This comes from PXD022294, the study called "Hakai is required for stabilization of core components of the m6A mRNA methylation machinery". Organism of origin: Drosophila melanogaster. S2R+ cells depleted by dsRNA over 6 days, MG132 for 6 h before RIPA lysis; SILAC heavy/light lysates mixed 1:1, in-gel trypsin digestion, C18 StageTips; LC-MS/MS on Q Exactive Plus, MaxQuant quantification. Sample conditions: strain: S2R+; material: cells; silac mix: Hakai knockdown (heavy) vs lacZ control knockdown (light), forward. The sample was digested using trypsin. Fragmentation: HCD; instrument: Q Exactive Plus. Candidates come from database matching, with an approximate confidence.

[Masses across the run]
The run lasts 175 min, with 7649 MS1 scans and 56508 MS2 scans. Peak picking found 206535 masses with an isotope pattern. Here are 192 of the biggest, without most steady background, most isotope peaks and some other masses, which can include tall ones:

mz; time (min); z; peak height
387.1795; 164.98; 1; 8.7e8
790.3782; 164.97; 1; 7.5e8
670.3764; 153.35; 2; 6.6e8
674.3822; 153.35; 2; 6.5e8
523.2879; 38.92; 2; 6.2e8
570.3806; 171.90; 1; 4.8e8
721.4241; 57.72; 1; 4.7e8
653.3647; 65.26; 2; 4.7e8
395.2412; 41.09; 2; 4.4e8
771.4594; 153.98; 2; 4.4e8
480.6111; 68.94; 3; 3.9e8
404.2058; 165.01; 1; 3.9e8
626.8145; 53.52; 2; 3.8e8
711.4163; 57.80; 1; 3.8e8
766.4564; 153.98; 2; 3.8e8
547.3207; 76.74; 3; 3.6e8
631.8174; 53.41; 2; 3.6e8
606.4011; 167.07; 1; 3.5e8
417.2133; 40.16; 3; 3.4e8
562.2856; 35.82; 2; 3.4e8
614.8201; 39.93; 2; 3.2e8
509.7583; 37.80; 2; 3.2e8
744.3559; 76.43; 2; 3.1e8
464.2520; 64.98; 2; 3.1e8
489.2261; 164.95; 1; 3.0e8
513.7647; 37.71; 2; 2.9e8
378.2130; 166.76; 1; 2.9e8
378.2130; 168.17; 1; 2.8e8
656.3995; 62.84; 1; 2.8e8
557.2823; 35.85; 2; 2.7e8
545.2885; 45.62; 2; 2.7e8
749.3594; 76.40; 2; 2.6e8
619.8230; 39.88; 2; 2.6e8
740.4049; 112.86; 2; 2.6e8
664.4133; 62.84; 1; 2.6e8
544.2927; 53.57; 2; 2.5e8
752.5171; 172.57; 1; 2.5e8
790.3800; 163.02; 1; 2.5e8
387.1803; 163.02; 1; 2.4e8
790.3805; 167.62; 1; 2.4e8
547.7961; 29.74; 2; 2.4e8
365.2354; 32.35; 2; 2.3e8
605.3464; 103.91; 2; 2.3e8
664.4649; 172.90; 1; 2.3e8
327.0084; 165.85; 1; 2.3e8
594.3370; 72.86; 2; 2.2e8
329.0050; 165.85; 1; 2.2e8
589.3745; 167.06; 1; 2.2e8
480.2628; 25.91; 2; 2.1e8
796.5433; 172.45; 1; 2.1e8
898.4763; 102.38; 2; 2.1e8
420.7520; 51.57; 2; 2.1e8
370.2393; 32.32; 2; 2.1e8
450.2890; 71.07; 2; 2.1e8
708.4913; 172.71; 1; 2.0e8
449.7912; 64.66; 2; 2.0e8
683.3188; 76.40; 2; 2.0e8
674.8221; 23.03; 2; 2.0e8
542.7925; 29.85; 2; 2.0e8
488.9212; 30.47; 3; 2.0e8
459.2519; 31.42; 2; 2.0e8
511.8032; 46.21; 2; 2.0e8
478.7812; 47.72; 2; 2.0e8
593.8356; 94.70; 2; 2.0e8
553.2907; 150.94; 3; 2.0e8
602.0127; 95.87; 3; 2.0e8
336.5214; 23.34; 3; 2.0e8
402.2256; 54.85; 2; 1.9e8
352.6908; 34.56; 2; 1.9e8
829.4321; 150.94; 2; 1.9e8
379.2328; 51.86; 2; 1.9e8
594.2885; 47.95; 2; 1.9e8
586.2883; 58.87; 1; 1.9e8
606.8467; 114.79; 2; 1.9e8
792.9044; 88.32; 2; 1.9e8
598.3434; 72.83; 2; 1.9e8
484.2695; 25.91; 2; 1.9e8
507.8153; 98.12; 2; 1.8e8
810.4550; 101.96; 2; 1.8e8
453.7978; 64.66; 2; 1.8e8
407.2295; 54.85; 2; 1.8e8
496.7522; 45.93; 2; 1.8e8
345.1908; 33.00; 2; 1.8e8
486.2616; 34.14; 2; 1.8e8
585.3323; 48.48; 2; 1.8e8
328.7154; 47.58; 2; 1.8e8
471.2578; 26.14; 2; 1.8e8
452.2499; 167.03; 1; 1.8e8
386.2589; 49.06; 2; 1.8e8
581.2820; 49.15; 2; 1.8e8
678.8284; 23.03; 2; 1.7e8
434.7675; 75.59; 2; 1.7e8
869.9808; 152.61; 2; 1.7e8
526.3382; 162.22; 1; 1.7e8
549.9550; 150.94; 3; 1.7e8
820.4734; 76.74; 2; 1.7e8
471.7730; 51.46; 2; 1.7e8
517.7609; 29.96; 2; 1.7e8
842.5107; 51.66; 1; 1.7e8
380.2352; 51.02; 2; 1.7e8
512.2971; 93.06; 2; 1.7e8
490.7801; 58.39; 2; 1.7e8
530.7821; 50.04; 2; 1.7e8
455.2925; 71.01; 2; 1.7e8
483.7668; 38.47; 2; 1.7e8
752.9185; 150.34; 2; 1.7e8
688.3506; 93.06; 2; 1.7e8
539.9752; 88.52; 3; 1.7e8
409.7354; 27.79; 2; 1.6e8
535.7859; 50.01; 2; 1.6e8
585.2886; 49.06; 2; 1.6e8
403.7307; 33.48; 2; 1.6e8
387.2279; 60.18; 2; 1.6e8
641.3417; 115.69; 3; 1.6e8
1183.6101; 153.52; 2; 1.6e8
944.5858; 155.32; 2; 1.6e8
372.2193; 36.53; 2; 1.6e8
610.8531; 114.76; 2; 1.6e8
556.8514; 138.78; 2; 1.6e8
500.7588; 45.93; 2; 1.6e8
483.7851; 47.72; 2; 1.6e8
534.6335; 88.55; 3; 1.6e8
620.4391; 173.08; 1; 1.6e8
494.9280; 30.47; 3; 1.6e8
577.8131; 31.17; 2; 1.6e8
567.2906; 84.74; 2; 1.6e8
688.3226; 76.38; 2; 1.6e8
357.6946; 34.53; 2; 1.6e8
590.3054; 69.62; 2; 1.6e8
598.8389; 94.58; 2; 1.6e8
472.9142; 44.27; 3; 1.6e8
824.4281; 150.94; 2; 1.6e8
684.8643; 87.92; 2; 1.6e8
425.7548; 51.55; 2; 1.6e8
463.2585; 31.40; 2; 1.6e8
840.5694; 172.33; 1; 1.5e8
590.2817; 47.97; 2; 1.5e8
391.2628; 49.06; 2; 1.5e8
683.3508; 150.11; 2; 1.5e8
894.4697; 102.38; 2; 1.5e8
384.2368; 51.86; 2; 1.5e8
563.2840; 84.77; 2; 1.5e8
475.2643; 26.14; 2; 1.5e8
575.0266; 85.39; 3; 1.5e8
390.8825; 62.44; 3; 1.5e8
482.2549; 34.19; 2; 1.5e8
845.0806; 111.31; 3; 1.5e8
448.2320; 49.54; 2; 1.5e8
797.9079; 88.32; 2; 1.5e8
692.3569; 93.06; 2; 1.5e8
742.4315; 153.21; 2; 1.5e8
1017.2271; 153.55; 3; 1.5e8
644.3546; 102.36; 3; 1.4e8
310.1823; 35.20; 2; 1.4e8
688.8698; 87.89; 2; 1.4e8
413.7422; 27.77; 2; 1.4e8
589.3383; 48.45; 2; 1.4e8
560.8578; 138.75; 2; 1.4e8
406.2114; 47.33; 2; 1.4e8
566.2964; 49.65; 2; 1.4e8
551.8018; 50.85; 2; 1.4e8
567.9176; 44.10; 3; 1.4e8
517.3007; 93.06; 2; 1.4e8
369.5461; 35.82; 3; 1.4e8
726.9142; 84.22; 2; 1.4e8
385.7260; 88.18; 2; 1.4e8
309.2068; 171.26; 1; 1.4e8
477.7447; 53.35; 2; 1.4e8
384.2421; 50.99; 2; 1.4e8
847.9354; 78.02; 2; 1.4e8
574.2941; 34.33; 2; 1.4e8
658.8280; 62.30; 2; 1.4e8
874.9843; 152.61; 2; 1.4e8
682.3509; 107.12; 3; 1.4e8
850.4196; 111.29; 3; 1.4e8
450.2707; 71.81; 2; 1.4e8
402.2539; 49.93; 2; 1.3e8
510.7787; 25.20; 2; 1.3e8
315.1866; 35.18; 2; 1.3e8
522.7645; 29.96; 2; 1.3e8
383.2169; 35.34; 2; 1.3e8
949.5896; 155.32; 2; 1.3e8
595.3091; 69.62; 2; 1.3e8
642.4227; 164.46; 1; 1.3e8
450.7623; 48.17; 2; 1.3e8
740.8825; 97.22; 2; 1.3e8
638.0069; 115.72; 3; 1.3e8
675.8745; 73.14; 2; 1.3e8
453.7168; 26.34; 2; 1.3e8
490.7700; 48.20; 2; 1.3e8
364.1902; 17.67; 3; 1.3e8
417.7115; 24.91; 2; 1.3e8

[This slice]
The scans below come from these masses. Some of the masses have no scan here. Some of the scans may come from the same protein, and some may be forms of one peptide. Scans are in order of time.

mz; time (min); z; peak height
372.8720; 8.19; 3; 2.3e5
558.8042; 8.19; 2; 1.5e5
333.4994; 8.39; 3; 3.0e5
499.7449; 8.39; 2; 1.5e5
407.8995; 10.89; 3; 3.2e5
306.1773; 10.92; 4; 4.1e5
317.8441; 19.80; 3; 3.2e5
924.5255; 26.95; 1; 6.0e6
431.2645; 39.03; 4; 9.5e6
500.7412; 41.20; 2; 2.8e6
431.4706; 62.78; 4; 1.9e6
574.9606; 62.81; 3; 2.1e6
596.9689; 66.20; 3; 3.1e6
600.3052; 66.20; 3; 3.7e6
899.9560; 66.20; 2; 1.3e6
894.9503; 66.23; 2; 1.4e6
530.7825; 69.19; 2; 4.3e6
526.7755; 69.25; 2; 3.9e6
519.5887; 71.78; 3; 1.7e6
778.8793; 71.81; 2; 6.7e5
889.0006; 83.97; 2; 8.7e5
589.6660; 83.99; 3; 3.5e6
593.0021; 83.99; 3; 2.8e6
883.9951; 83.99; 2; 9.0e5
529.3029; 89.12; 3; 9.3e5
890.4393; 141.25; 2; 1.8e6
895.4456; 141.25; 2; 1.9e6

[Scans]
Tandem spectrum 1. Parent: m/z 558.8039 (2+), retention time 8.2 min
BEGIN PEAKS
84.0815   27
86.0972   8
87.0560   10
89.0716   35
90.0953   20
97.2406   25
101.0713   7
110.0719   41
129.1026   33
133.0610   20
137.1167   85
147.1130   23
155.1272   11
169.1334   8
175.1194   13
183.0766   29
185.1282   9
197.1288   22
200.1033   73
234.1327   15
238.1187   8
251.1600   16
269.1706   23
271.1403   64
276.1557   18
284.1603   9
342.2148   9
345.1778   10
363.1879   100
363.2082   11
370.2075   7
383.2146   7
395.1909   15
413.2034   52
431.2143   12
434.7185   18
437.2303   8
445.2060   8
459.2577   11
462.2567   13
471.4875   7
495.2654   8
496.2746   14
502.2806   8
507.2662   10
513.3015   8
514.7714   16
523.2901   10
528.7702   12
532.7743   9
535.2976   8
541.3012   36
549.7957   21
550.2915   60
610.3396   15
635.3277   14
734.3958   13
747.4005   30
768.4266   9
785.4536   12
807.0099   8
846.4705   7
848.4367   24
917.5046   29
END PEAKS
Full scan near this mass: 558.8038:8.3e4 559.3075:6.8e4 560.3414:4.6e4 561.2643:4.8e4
Candidate sequences:
1) AQAVHQVNK(+8)N (very high)
Annotated peaks:
| m/z | ion |
|---|---|
| 133.0610 | y1 |
| 269.1706 | y2 |
| 383.2146 | y3 |
| 610.3396 | y5 |
| 747.4005 | y6 |
| 846.4705 | y7 |
| 917.5046 | y8 |
| 459.2577 | y8^2+ |
| 523.2901 | y9^2+ |
| 200.1033 | b2 |
| 271.1403 | b3 |
| 370.2075 | b4 |
| 507.2662 | b5 |
| 635.3277 | b6 |
| 734.3958 | b7 |
| 848.4367 | b8 |
| 251.1600 | y2-18 |
| 514.7714 | y9-17^2+ |
| 183.0766 | b2-17 |
| 342.2148 | a4 |
| 549.7957 | p-18^2+ |
| 550.2915 | p-17^2+ |
| 87.0560 | imm. N |
| 101.0713 | imm. Q |
| 110.0719 | imm. H |

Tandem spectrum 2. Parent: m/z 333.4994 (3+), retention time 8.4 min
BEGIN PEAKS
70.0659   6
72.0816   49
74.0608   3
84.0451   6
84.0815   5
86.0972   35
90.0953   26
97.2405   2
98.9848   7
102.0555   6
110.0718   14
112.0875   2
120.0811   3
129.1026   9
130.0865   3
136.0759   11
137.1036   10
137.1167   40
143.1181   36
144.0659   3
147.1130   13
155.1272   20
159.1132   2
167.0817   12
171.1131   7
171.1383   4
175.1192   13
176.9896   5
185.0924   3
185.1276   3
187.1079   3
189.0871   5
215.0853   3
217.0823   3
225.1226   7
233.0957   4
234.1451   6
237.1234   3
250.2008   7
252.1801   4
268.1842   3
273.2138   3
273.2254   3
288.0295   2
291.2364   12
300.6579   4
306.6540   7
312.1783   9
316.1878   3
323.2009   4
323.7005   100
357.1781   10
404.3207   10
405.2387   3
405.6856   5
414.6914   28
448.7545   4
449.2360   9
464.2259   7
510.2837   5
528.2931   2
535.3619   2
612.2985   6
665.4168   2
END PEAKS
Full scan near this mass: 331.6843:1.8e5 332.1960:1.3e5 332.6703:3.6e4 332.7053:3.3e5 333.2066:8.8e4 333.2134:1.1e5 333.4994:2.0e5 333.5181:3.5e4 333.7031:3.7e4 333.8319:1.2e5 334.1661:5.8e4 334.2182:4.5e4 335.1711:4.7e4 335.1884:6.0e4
Candidate sequences:
1) AVDTYHHR (very high)
Annotated peaks:
| m/z | ion |
|---|---|
| 175.1192 | y1 |
| 312.1783 | y2 |
| 449.2360 | y3 |
| 225.1226 | y3^2+ |
| 612.2985 | y4 |
| 306.6540 | y4^2+ |
| 357.1781 | y5^2+ |
| 414.6914 | y6^2+ |
| 464.2259 | y7^2+ |
| 171.1131 | b2 |
| 405.6856 | y6-18^2+ |
| 143.1181 | a2 |
| 72.0816 | imm. V |
| 74.0608 | imm. T |
| 110.0718 | imm. H |
| 112.0875 | imm. R-17 |
| 136.0759 | imm. Y |

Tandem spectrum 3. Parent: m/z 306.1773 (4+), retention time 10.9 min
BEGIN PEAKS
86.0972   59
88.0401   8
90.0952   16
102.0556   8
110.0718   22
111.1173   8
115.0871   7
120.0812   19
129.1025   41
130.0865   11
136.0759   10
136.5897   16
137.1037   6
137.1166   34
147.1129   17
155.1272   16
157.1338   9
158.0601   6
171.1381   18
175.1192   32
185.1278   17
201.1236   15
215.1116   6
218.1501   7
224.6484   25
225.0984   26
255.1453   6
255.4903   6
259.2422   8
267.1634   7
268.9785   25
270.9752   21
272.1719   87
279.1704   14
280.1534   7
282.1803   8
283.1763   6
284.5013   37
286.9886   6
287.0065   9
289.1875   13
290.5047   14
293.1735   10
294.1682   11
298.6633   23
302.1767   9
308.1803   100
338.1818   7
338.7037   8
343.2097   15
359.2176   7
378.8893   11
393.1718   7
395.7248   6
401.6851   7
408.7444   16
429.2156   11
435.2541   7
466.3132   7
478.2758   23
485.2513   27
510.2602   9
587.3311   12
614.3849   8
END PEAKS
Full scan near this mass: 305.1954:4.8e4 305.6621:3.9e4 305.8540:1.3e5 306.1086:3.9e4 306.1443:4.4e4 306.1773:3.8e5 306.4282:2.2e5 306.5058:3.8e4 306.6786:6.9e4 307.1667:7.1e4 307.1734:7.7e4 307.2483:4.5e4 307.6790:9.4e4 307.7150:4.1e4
Candidate sequences:
1) SHKPGKPFAPR (very high)
Annotated peaks:
| m/z | ion |
|---|---|
| 175.1192 | y1 |
| 272.1719 | y2 |
| 136.5897 | y2^2+ |
| 343.2097 | y3 |
| 587.3311 | y5 |
| 294.1682 | y5^2+ |
| 435.2541 | y8^2+ |
| 290.5047 | y8^3+ |
| 378.8893 | y10^3+ |
| 225.0984 | b2 |
| 255.1453 | y2-17 |
| 283.1763 | int KPG |
| 110.0718 | imm. H |
| 120.0812 | imm. F |

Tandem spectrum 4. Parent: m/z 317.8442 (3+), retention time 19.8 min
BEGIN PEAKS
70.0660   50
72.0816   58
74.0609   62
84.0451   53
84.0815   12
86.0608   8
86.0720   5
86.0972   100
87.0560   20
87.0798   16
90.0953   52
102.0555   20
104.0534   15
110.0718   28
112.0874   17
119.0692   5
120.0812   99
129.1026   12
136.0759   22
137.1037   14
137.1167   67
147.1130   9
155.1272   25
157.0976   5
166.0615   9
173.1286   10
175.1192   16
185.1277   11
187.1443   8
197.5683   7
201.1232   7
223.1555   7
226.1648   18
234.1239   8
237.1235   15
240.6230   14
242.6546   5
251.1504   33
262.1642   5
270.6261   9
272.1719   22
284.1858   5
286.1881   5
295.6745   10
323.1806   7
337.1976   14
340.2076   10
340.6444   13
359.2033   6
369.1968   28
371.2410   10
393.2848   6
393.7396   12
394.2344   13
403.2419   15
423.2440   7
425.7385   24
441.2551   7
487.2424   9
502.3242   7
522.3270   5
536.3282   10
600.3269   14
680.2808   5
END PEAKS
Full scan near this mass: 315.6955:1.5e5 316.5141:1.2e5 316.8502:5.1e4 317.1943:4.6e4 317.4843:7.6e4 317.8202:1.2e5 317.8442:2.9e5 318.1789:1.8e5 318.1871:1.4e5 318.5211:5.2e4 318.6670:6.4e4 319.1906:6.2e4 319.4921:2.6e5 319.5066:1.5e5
Candidate sequences:
1) TLHLGQM(ox)K(+8) (moderate)
Annotated peaks:
| m/z | ion |
|---|---|
| 155.1272 | y1 |
| 487.2424 | y4 |
| 600.3269 | y5 |
| 369.1968 | y6^2+ |
| 425.7385 | y7^2+ |
| 137.1167 | y1-18 |
| 423.2440 | y4-64 |
| 536.3282 | y5-64 |
| 337.1976 | y6-64^2+ |
| 393.7396 | y7-64^2+ |
| 74.0609 | a1 |
| 187.1443 | a2 |
| 84.0451 | imm. Q-17 |
| 86.0972 | imm. L/I |
| 104.0534 | imm. M |
| 110.0718 | imm. H |

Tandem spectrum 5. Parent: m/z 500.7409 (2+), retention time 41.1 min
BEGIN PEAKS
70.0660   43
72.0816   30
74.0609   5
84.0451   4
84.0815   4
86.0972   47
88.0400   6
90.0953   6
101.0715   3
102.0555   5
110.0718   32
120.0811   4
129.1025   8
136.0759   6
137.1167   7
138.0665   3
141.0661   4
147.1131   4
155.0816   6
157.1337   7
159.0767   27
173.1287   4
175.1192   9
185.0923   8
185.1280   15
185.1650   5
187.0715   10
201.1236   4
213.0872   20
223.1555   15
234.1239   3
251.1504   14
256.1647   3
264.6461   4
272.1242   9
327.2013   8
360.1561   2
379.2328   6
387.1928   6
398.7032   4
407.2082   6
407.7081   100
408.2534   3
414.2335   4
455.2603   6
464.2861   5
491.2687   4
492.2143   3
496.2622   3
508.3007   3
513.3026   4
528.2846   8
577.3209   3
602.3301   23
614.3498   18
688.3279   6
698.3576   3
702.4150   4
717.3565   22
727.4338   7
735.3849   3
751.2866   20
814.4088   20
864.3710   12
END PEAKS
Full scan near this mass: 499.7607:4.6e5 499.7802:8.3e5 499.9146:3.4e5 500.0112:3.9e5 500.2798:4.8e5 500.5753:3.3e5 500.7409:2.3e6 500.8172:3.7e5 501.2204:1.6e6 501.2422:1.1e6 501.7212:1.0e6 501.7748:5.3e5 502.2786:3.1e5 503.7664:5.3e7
Candidate sequences:
1) DAPDFQAAR(+10) (very high)
Annotated peaks:
| m/z | ion |
|---|---|
| 185.1280 | y1 |
| 256.1647 | y2 |
| 327.2013 | y3 |
| 455.2603 | y4 |
| 602.3301 | y5 |
| 717.3565 | y6 |
| 814.4088 | y7 |
| 407.7081 | y7^2+ |
| 187.0715 | b2 |
| 398.7032 | y7-18^2+ |
| 88.0400 | a1 |
| 159.0767 | a2 |
| 185.0923 | int PD-28 |
| 213.0872 | int PD |
| 360.1561 | int PDF |
| 70.0660 | imm. P |
| 84.0451 | imm. Q-17 |
| 101.0715 | imm. Q |
| 120.0811 | imm. F |

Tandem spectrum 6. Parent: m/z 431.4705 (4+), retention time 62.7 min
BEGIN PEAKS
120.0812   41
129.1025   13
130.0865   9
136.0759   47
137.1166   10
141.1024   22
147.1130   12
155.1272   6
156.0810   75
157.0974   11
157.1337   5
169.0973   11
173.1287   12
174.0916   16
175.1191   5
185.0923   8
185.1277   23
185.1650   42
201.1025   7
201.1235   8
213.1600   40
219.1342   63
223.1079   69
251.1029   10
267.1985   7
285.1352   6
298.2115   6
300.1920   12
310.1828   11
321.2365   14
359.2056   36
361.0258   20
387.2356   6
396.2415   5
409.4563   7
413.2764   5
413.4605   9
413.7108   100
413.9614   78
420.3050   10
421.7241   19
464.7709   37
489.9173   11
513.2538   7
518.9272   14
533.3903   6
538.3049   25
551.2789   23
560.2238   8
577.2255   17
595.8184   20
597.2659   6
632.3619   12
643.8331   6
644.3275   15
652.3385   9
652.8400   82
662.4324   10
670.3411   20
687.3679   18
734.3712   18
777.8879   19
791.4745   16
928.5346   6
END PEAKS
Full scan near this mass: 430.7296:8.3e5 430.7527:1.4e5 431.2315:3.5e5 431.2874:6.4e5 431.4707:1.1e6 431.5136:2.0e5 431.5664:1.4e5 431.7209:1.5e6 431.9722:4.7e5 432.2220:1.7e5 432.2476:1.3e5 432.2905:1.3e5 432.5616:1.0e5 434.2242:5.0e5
Candidate sequences:
1) APSYNDFHEELVK(+8)R(+10) (very high)
Annotated peaks:
| m/z | ion |
|---|---|
| 185.1277 | y1 |
| 321.2365 | y2 |
| 420.3050 | y3 |
| 533.3903 | y4 |
| 267.1985 | y4^2+ |
| 662.4324 | y5 |
| 791.4745 | y6 |
| 396.2415 | y6^2+ |
| 928.5346 | y7 |
| 464.7709 | y7^2+ |
| 310.1828 | y7^3+ |
| 538.3049 | y8^2+ |
| 359.2056 | y8^3+ |
| 595.8184 | y9^2+ |
| 652.8400 | y10^2+ |
| 734.3712 | y11^2+ |
| 489.9173 | y11^3+ |
| 777.8879 | y12^2+ |
| 518.9272 | y12^3+ |
| 551.2789 | y13^3+ |
| 413.7108 | y13^4+ |
| 169.0973 | b2 |
| 387.2356 | y6-18^2+ |
| 643.8331 | y10-18^2+ |
| 644.3275 | y10-17^2+ |
| 141.1024 | a2 |
| 157.0974 | int PS-28 |
| 185.0923 | int PS |
| 185.1650 | int LV-28 |
| 213.1600 | int LV |
| 223.1079 | int SY-28 |
| 251.1029 | int SY |
| 285.1352 | int FH |
| 577.2255 | int PSYND |
| 120.0812 | imm. F |
| 136.0759 | imm. Y |
| 413.9614 | y13^4+ isotope |

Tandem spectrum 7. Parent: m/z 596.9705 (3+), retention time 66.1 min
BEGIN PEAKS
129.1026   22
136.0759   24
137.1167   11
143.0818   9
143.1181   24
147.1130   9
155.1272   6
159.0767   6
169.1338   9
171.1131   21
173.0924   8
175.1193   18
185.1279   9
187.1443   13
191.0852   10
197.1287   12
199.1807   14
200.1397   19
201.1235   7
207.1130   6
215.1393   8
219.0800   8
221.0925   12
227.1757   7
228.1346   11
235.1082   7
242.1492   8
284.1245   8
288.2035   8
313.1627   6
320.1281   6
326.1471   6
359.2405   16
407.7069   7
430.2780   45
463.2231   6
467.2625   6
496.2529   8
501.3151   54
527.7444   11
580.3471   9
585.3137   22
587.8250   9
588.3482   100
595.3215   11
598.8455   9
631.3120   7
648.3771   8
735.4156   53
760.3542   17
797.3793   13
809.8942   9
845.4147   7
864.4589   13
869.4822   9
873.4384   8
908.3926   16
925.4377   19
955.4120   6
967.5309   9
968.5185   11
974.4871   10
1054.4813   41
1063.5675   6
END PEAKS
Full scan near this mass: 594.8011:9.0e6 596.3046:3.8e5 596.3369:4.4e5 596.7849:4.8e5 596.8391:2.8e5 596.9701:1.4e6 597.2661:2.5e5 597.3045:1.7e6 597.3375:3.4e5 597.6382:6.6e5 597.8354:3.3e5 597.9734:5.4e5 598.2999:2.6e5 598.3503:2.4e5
Candidate sequences:
1) VATSHVSDQEFSAAALR (very high)
Annotated peaks:
| m/z | ion |
|---|---|
| 175.1193 | y1 |
| 288.2035 | y2 |
| 359.2405 | y3 |
| 430.2780 | y4 |
| 501.3151 | y5 |
| 588.3482 | y6 |
| 735.4156 | y7 |
| 864.4589 | y8 |
| 809.8942 | y15^2+ |
| 845.4147 | y16^2+ |
| 171.1131 | b2 |
| 496.2529 | b5 |
| 595.3215 | b6 |
| 797.3793 | b8 |
| 925.4377 | b9 |
| 463.2231 | b9^2+ |
| 1054.4813 | b10 |
| 527.7444 | b10^2+ |
| 143.1181 | a2 |
| 143.0818 | int AA |
| 159.0767 | int SA |
| 173.0924 | int AT |
| 185.1279 | int AL |
| 207.1130 | int FS-28 |
| 235.1082 | int FS |
| 326.1471 | int TSH |

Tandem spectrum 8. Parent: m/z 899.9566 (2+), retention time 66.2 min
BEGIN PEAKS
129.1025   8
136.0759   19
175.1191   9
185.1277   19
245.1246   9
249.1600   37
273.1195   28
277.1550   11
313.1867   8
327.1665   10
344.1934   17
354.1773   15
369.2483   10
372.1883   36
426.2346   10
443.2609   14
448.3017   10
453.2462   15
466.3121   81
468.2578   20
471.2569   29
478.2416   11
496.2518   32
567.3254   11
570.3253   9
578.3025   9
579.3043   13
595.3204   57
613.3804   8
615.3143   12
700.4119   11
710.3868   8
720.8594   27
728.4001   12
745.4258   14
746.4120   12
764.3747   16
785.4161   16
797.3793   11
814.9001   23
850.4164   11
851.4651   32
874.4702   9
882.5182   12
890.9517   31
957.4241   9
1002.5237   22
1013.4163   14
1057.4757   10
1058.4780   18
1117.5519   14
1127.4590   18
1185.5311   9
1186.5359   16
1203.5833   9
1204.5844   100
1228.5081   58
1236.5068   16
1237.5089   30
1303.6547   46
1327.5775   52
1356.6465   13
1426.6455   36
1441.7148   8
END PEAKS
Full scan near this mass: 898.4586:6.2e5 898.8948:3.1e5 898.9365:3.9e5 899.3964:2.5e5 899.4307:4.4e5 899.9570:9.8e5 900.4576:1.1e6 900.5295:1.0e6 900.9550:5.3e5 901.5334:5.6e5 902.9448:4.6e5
Against scan 7, this peptide measures about 10.01 Da heavier. Recurring here: that scan's b5, b6 and b8. Shifted by that mass, divided by the ion's charge: scan 7's y1 to 185.1277, y3 to 369.2483, y7 to 745.4258, y8 to 874.4702, y15^2+ to 814.9001.
Candidate sequences:
1) VATSHVSDQEFSAAALR(+10) (very high)
Annotated peaks:
| m/z | ion |
|---|---|
| 185.1277 | y1 |
| 369.2483 | y3 |
| 745.4258 | y7 |
| 874.4702 | y8 |
| 1002.5237 | y9 |
| 1117.5519 | y10 |
| 1204.5844 | y11 |
| 1303.6547 | y12 |
| 720.8594 | y13^2+ |
| 764.3747 | y14^2+ |
| 814.9001 | y15^2+ |
| 850.4164 | y16^2+ |
| 496.2518 | b5 |
| 595.3204 | b6 |
| 797.3793 | b8 |
| 728.4001 | y7-17 |
| 478.2416 | b5-18 |
| 468.2578 | a5 |
| 567.3254 | a6 |
| 890.9517 | p-18^2+ |

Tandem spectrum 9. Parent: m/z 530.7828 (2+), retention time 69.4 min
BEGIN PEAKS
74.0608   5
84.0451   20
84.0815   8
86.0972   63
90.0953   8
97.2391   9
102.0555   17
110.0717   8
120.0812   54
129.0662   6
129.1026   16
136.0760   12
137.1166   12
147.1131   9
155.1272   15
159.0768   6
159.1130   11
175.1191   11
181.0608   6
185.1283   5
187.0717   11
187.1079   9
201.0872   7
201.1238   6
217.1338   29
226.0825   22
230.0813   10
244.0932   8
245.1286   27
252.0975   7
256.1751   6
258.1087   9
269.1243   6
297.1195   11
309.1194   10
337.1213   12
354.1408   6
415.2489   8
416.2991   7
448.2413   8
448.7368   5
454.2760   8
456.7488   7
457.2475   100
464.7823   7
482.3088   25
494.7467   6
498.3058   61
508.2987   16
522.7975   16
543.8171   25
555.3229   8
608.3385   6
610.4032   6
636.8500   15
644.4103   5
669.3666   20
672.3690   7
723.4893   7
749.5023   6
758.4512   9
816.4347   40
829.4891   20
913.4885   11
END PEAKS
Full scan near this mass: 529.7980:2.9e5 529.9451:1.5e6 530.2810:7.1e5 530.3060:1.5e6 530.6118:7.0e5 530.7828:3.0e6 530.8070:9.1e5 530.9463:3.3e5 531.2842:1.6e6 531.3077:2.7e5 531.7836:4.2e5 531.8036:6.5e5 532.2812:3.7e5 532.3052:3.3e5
Candidate sequences:
1) FPFNTPTTK(+8) (very high)
Annotated peaks:
| m/z | ion |
|---|---|
| 155.1272 | y1 |
| 256.1751 | y2 |
| 454.2760 | y4 |
| 555.3229 | y5 |
| 669.3666 | y6 |
| 816.4347 | y7 |
| 913.4885 | y8 |
| 457.2475 | y8^2+ |
| 245.1286 | b2 |
| 137.1166 | y1-18 |
| 448.2413 | y8-18^2+ |
| 448.7368 | y8-17^2+ |
| 217.1338 | a2 |
| 74.0608 | imm. T |
| 120.0812 | imm. F |

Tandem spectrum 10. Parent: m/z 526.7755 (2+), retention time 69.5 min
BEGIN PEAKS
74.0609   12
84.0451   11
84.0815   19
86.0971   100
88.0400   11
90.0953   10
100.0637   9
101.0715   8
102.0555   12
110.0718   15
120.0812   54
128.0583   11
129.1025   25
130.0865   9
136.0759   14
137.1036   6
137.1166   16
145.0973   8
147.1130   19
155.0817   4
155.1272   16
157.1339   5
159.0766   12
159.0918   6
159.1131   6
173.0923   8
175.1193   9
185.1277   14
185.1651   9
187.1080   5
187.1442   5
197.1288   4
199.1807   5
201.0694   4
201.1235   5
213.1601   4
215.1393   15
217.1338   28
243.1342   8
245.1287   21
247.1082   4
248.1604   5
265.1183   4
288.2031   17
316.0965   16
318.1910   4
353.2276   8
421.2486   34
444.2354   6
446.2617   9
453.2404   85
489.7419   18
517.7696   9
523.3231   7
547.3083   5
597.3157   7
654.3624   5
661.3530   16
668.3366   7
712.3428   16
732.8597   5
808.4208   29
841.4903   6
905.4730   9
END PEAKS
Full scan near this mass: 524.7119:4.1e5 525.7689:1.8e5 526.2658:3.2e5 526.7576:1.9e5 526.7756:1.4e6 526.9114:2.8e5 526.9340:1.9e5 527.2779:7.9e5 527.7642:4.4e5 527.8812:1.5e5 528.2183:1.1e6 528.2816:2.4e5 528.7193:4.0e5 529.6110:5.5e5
Relative to scan 9, the neutral mass is about 8.01 Da lighter. The peaks in common include that scan's b2. Moved by the same mass: scan 9's y1 to 147.1130, y2 to 248.1604, y4 to 446.2617, y5 to 547.3083, y6 to 661.3530.
Candidate sequences:
1) FPFNTPTTK (very high)
Annotated peaks:
| m/z | ion |
|---|---|
| 147.1130 | y1 |
| 248.1604 | y2 |
| 446.2617 | y4 |
| 547.3083 | y5 |
| 661.3530 | y6 |
| 808.4208 | y7 |
| 905.4730 | y8 |
| 453.2404 | y8^2+ |
| 245.1287 | b2 |
| 129.1025 | y1-18 |
| 130.0865 | y1-17 |
| 444.2354 | y8-18^2+ |
| 217.1338 | a2 |
| 517.7696 | p-18^2+ |
| 74.0609 | imm. T |
| 84.0815 | imm. K-17 |
| 120.0812 | imm. F |

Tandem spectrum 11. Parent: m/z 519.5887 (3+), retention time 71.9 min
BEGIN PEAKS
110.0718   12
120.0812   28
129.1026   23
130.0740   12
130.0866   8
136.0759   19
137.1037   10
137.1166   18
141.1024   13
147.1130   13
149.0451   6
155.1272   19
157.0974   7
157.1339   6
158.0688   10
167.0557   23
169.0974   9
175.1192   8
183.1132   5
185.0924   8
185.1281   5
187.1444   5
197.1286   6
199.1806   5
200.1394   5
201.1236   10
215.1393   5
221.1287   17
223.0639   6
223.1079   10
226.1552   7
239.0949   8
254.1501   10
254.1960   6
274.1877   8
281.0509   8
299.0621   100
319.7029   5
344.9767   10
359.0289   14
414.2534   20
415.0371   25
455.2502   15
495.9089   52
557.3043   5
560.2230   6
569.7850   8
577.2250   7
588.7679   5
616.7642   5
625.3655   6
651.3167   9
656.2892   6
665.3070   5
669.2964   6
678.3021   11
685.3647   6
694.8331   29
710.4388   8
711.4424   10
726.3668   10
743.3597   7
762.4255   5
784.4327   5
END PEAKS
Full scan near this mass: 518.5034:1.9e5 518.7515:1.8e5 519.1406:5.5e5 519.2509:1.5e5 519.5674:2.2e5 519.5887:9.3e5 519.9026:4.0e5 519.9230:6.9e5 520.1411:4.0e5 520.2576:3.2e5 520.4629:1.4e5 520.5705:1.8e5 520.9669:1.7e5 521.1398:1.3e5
Compared with scan 6, the neutral mass is about 166.11 Da lighter. Recurring here: that scan's b2. Moved by the same mass, divided by the ion's charge: scan 6's y2 to 155.1272 (y1 here), y3 to 254.1960 (y2 here), y6 to 625.3655 (y5 here), y7 to 762.4255 (y6 here), y8^2+ to 455.2502 (y7^2+ here).
Candidate sequences:
1) APSYNDFHEELVK(+8) (very high)
Annotated peaks:
| m/z | ion |
|---|---|
| 155.1272 | y1 |
| 254.1960 | y2 |
| 625.3655 | y5 |
| 762.4255 | y6 |
| 455.2502 | y7^2+ |
| 569.7850 | y9^2+ |
| 651.3167 | y10^2+ |
| 694.8331 | y11^2+ |
| 743.3597 | y12^2+ |
| 495.9089 | y12^3+ |
| 169.0974 | b2 |
| 137.1166 | y1-18 |
| 141.1024 | a2 |
| 577.2250 | int PSYND |
| 110.0718 | imm. H |
| 120.0812 | imm. F |
| 136.0759 | imm. Y |

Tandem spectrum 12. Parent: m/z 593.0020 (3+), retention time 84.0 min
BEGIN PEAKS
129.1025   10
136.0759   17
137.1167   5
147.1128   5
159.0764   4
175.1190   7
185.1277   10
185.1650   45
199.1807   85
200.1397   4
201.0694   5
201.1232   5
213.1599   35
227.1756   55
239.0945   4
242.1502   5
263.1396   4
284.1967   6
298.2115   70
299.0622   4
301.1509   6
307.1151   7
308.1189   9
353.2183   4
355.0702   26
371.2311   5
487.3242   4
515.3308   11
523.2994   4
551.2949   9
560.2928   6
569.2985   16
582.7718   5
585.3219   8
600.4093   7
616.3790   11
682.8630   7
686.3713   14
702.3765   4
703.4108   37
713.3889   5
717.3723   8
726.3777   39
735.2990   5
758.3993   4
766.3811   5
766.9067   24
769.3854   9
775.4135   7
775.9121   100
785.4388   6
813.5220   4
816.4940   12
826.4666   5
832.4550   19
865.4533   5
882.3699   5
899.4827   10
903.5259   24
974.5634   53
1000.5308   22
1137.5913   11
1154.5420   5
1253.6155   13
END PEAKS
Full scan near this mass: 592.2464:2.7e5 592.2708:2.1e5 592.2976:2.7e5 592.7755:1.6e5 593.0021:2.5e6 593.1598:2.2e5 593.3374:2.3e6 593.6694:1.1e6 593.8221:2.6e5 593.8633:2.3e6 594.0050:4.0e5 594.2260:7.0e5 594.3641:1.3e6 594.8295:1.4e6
Candidate sequences:
1) LLVSNLHTNVTTADIR(+10) (very high)
Annotated peaks:
| m/z | ion |
|---|---|
| 185.1277 | y1 |
| 298.2115 | y2 |
| 585.3219 | y5 |
| 686.3713 | y6 |
| 785.4388 | y7 |
| 899.4827 | y8 |
| 1000.5308 | y9 |
| 1137.5913 | y10 |
| 569.2985 | y10^2+ |
| 682.8630 | y12^2+ |
| 726.3777 | y13^2+ |
| 775.9121 | y14^2+ |
| 832.4550 | y15^2+ |
| 227.1756 | b2 |
| 560.2928 | y10-18^2+ |
| 717.3723 | y13-18^2+ |
| 766.9067 | y14-18^2+ |
| 199.1807 | a2 |
| 185.1650 | int LV-28 |
| 201.1232 | int VT |
| 213.1599 | int LV |
| 301.1509 | int VSN |

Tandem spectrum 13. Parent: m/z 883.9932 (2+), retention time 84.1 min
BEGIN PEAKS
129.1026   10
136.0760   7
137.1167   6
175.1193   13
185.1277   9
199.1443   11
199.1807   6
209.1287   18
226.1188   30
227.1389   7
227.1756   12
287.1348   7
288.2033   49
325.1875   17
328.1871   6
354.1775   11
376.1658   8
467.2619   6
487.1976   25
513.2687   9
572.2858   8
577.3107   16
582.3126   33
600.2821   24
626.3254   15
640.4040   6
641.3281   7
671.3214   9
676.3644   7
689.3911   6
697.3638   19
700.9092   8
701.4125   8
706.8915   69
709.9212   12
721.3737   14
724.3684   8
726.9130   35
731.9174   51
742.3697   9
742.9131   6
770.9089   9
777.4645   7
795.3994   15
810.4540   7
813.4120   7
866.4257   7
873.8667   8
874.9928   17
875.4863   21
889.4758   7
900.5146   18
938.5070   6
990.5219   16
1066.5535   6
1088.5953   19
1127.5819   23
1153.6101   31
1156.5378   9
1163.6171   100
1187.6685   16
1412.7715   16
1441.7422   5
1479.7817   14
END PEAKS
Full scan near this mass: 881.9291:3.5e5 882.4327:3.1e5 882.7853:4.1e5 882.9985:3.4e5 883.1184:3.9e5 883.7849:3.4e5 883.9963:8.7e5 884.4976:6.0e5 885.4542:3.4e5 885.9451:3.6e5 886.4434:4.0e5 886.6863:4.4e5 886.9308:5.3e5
Relative to scan 12, this peptide measures about 10.01 Da lighter. Recurring here: that scan's b2. Moved by the same mass: that scan's y1 to 175.1193, y2 to 288.2033, y6 to 676.3644, y8 to 889.4758, y9 to 990.5219.
Candidate sequences:
1) LLVSNLHTNVTTADIR (very high)
Annotated peaks:
| m/z | ion |
|---|---|
| 175.1193 | y1 |
| 288.2033 | y2 |
| 676.3644 | y6 |
| 889.4758 | y8 |
| 990.5219 | y9 |
| 1127.5819 | y10 |
| 1441.7422 | y13 |
| 721.3737 | y13^2+ |
| 770.9089 | y14^2+ |
| 227.1756 | b2 |
| 640.4040 | b6 |
| 777.4645 | b7 |
| 1479.7817 | b14 |
| 199.1807 | a2 |
| 874.9928 | p-18^2+ |
| 875.4863 | p-17^2+ |

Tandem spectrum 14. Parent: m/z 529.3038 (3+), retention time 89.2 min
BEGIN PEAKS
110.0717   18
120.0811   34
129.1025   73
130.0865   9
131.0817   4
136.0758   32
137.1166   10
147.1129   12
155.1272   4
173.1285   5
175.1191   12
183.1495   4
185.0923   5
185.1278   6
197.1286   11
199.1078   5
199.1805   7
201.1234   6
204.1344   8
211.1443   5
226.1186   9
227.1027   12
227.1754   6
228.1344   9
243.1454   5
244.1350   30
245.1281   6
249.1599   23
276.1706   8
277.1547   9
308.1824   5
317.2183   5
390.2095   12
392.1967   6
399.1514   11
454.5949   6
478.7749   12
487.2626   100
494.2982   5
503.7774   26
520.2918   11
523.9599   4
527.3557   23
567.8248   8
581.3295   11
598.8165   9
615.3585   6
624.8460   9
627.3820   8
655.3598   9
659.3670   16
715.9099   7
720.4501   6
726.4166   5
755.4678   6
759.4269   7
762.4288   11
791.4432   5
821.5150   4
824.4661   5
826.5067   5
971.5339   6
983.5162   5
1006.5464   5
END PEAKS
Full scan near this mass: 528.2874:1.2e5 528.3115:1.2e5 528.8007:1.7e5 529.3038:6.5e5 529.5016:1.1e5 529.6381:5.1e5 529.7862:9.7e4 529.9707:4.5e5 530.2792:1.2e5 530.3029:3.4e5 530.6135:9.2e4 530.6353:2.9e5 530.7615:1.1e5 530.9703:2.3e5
Candidate sequences:
1) (pyro)-QLLNKPFFKPSGAR (very high)
Annotated peaks:
| m/z | ion |
|---|---|
| 175.1191 | y1 |
| 390.2095 | y4 |
| 487.2626 | y5 |
| 244.1350 | y5^2+ |
| 615.3585 | y6 |
| 308.1824 | y6^2+ |
| 762.4288 | y7 |
| 1006.5464 | y9 |
| 503.7774 | y9^2+ |
| 567.8248 | y10^2+ |
| 624.8460 | y11^2+ |
| 454.5949 | y12^3+ |
| 824.4661 | b7 |
| 971.5339 | b8 |
| 197.1286 | a2 |
| 392.1967 | int PFF |
| 520.2918 | int KPFF |
| 120.0811 | imm. F |

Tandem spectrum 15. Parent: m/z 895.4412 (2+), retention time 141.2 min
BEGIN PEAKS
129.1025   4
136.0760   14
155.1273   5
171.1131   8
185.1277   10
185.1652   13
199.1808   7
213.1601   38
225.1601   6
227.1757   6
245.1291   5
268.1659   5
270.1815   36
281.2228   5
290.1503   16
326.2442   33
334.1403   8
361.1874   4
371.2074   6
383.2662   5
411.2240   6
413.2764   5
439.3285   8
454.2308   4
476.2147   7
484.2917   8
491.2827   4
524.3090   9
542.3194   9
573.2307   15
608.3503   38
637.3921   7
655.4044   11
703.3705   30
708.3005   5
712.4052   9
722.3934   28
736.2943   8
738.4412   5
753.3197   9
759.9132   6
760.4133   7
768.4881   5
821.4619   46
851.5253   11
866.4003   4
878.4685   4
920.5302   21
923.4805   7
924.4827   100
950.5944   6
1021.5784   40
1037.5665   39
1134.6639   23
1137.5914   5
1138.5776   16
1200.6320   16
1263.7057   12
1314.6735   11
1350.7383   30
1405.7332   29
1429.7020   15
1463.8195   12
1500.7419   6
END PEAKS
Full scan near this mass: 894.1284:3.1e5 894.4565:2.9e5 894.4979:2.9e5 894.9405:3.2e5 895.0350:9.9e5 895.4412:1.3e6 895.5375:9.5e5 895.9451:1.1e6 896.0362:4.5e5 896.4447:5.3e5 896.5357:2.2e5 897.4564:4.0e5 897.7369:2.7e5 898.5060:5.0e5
Candidate sequences:
1) AAFADNYLPDEVLWR(+10) (very high)
Annotated peaks:
| m/z | ion |
|---|---|
| 185.1277 | y1 |
| 371.2074 | y2 |
| 484.2917 | y3 |
| 712.4052 | y5 |
| 924.4827 | y7 |
| 1037.5665 | y8 |
| 1200.6320 | y9 |
| 1314.6735 | y10 |
| 1429.7020 | y11 |
| 1500.7419 | y12 |
| 290.1503 | b3 |
| 361.1874 | b4 |
| 476.2147 | b5 |
| 753.3197 | b7 |
| 866.4003 | b8 |
| 454.2308 | y7-17^2+ |
| 573.2307 | b6-17 |
| 736.2943 | b7-17 |
| 334.1403 | int FAD |
| 136.0760 | imm. Y |

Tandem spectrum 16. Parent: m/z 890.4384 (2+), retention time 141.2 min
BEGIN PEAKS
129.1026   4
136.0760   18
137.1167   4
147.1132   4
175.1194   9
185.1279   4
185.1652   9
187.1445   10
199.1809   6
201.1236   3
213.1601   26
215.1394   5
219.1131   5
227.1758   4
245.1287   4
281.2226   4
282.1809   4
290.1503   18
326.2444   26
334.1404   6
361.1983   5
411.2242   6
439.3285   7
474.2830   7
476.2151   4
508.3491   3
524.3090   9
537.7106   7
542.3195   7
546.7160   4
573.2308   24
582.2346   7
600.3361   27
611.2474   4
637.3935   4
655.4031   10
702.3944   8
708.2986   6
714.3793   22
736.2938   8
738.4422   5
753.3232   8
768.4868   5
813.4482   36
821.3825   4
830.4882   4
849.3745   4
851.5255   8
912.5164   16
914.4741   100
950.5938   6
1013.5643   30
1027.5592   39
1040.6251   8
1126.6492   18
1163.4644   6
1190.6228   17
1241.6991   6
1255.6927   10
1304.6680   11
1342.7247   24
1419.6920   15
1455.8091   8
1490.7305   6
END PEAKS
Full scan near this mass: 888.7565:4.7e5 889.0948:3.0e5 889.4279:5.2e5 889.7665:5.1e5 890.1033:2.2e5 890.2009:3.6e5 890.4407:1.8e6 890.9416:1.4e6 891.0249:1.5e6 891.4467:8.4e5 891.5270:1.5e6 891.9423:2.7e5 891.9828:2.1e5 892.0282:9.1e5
Relative to scan 15, this peptide measures about 10.01 Da lighter. The peaks in common include scan 15's b3, b5 and b7. Moved by the same mass: scan 15's y1 to 175.1194, y2 to 361.1983, y3 to 474.2830, y5 to 702.3944, y7 to 914.4741.
Candidate sequences:
1) AAFADNYLPDEVLWR (very high)
Annotated peaks:
| m/z | ion |
|---|---|
| 175.1194 | y1 |
| 361.1983 | y2 |
| 474.2830 | y3 |
| 702.3944 | y5 |
| 914.4741 | y7 |
| 1027.5592 | y8 |
| 1190.6228 | y9 |
| 1304.6680 | y10 |
| 1490.7305 | y12 |
| 290.1503 | b3 |
| 476.2151 | b5 |
| 753.3232 | b7 |
| 1419.6920 | b13 |
| 573.2308 | b6-17 |
| 736.2938 | b7-17 |
| 849.3745 | b8-17 |
| 219.1131 | int AF |
| 334.1404 | int FAD |
| 136.0760 | imm. Y |
Looks chimeric with: VLIISELTVVNPGAEVK, 2+, precursor 891.03. Ions: y1 147.1132, b2 213.1601, b3 326.2444, b4 439.3285, y6 600.3361, b6 655.4031, y7 714.3793, b7 768.4868, y8 813.4482, y9 912.5164, y10 1013.5643, y11 1126.6492, y12 1255.6927, y13 1342.7247, y14 1455.8091

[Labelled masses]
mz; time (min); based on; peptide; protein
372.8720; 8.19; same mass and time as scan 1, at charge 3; AQAVHQVNK(+8)N; AsnS
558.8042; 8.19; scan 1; AQAVHQVNK(+8)N; AsnS
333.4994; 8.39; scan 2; AVDTYHHR; LD25519p (A9UN96)
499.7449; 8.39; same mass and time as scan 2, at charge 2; AVDTYHHR; LD25519p (A9UN96)
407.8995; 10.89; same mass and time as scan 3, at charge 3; SHKPGKPFAPR; LD25519p (A9UN96)
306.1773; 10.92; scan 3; SHKPGKPFAPR; LD25519p (A9UN96)
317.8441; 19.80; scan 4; TLHLGQM(ox)K(+8) (uncertain); LD25519p (A9UN96), if the peptide is right
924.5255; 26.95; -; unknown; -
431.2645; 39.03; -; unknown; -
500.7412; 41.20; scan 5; DAPDFQAAR(+10); AsnS
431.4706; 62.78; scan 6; APSYNDFHEELVK(+8)R(+10); AsnS
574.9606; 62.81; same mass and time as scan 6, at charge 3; APSYNDFHEELVK(+8)R(+10); AsnS
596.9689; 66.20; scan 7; VATSHVSDQEFSAAALR; AsnS
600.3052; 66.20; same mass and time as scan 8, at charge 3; VATSHVSDQEFSAAALR(+10); AsnS
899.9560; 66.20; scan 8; VATSHVSDQEFSAAALR(+10); AsnS
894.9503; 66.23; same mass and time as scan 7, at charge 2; VATSHVSDQEFSAAALR; AsnS
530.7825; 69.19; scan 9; FPFNTPTTK(+8); AsnS
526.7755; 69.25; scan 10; FPFNTPTTK; AsnS
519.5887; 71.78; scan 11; APSYNDFHEELVK(+8); AsnS
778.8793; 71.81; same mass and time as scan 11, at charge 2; APSYNDFHEELVK(+8); AsnS
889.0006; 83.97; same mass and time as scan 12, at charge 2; LLVSNLHTNVTTADIR(+10); LD25519p (A9UN96)
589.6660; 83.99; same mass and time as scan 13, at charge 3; LLVSNLHTNVTTADIR; LD25519p (A9UN96)
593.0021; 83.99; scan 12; LLVSNLHTNVTTADIR(+10); LD25519p (A9UN96)
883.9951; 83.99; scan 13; LLVSNLHTNVTTADIR; LD25519p (A9UN96)
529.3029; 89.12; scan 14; (pyro)-QLLNKPFFKPSGAR; LD25519p (A9UN96)
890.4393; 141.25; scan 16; AAFADNYLPDEVLWR; AsnS
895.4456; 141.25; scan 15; AAFADNYLPDEVLWR(+10); AsnS

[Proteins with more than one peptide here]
- Scans 1, 5, 6, 7, 8, 9, 10, 11, 15 and 16: 7 peptides of Asparagine synthetase [glutamine-hydrolyzing] (AsnS, Q7KTW9). These scans cover residues 282-290, 369-382, 449-463, 483-508 and 549-558 of its 558 residues.
- Scans 2, 3, 12, 13 and 14: 4 peptides of LD25519p (CG18259, A9UN96). These scans cover residues 36-49, 177-187, 368-383 and 416-423 of its 474 residues. Scan 4 may belong here too.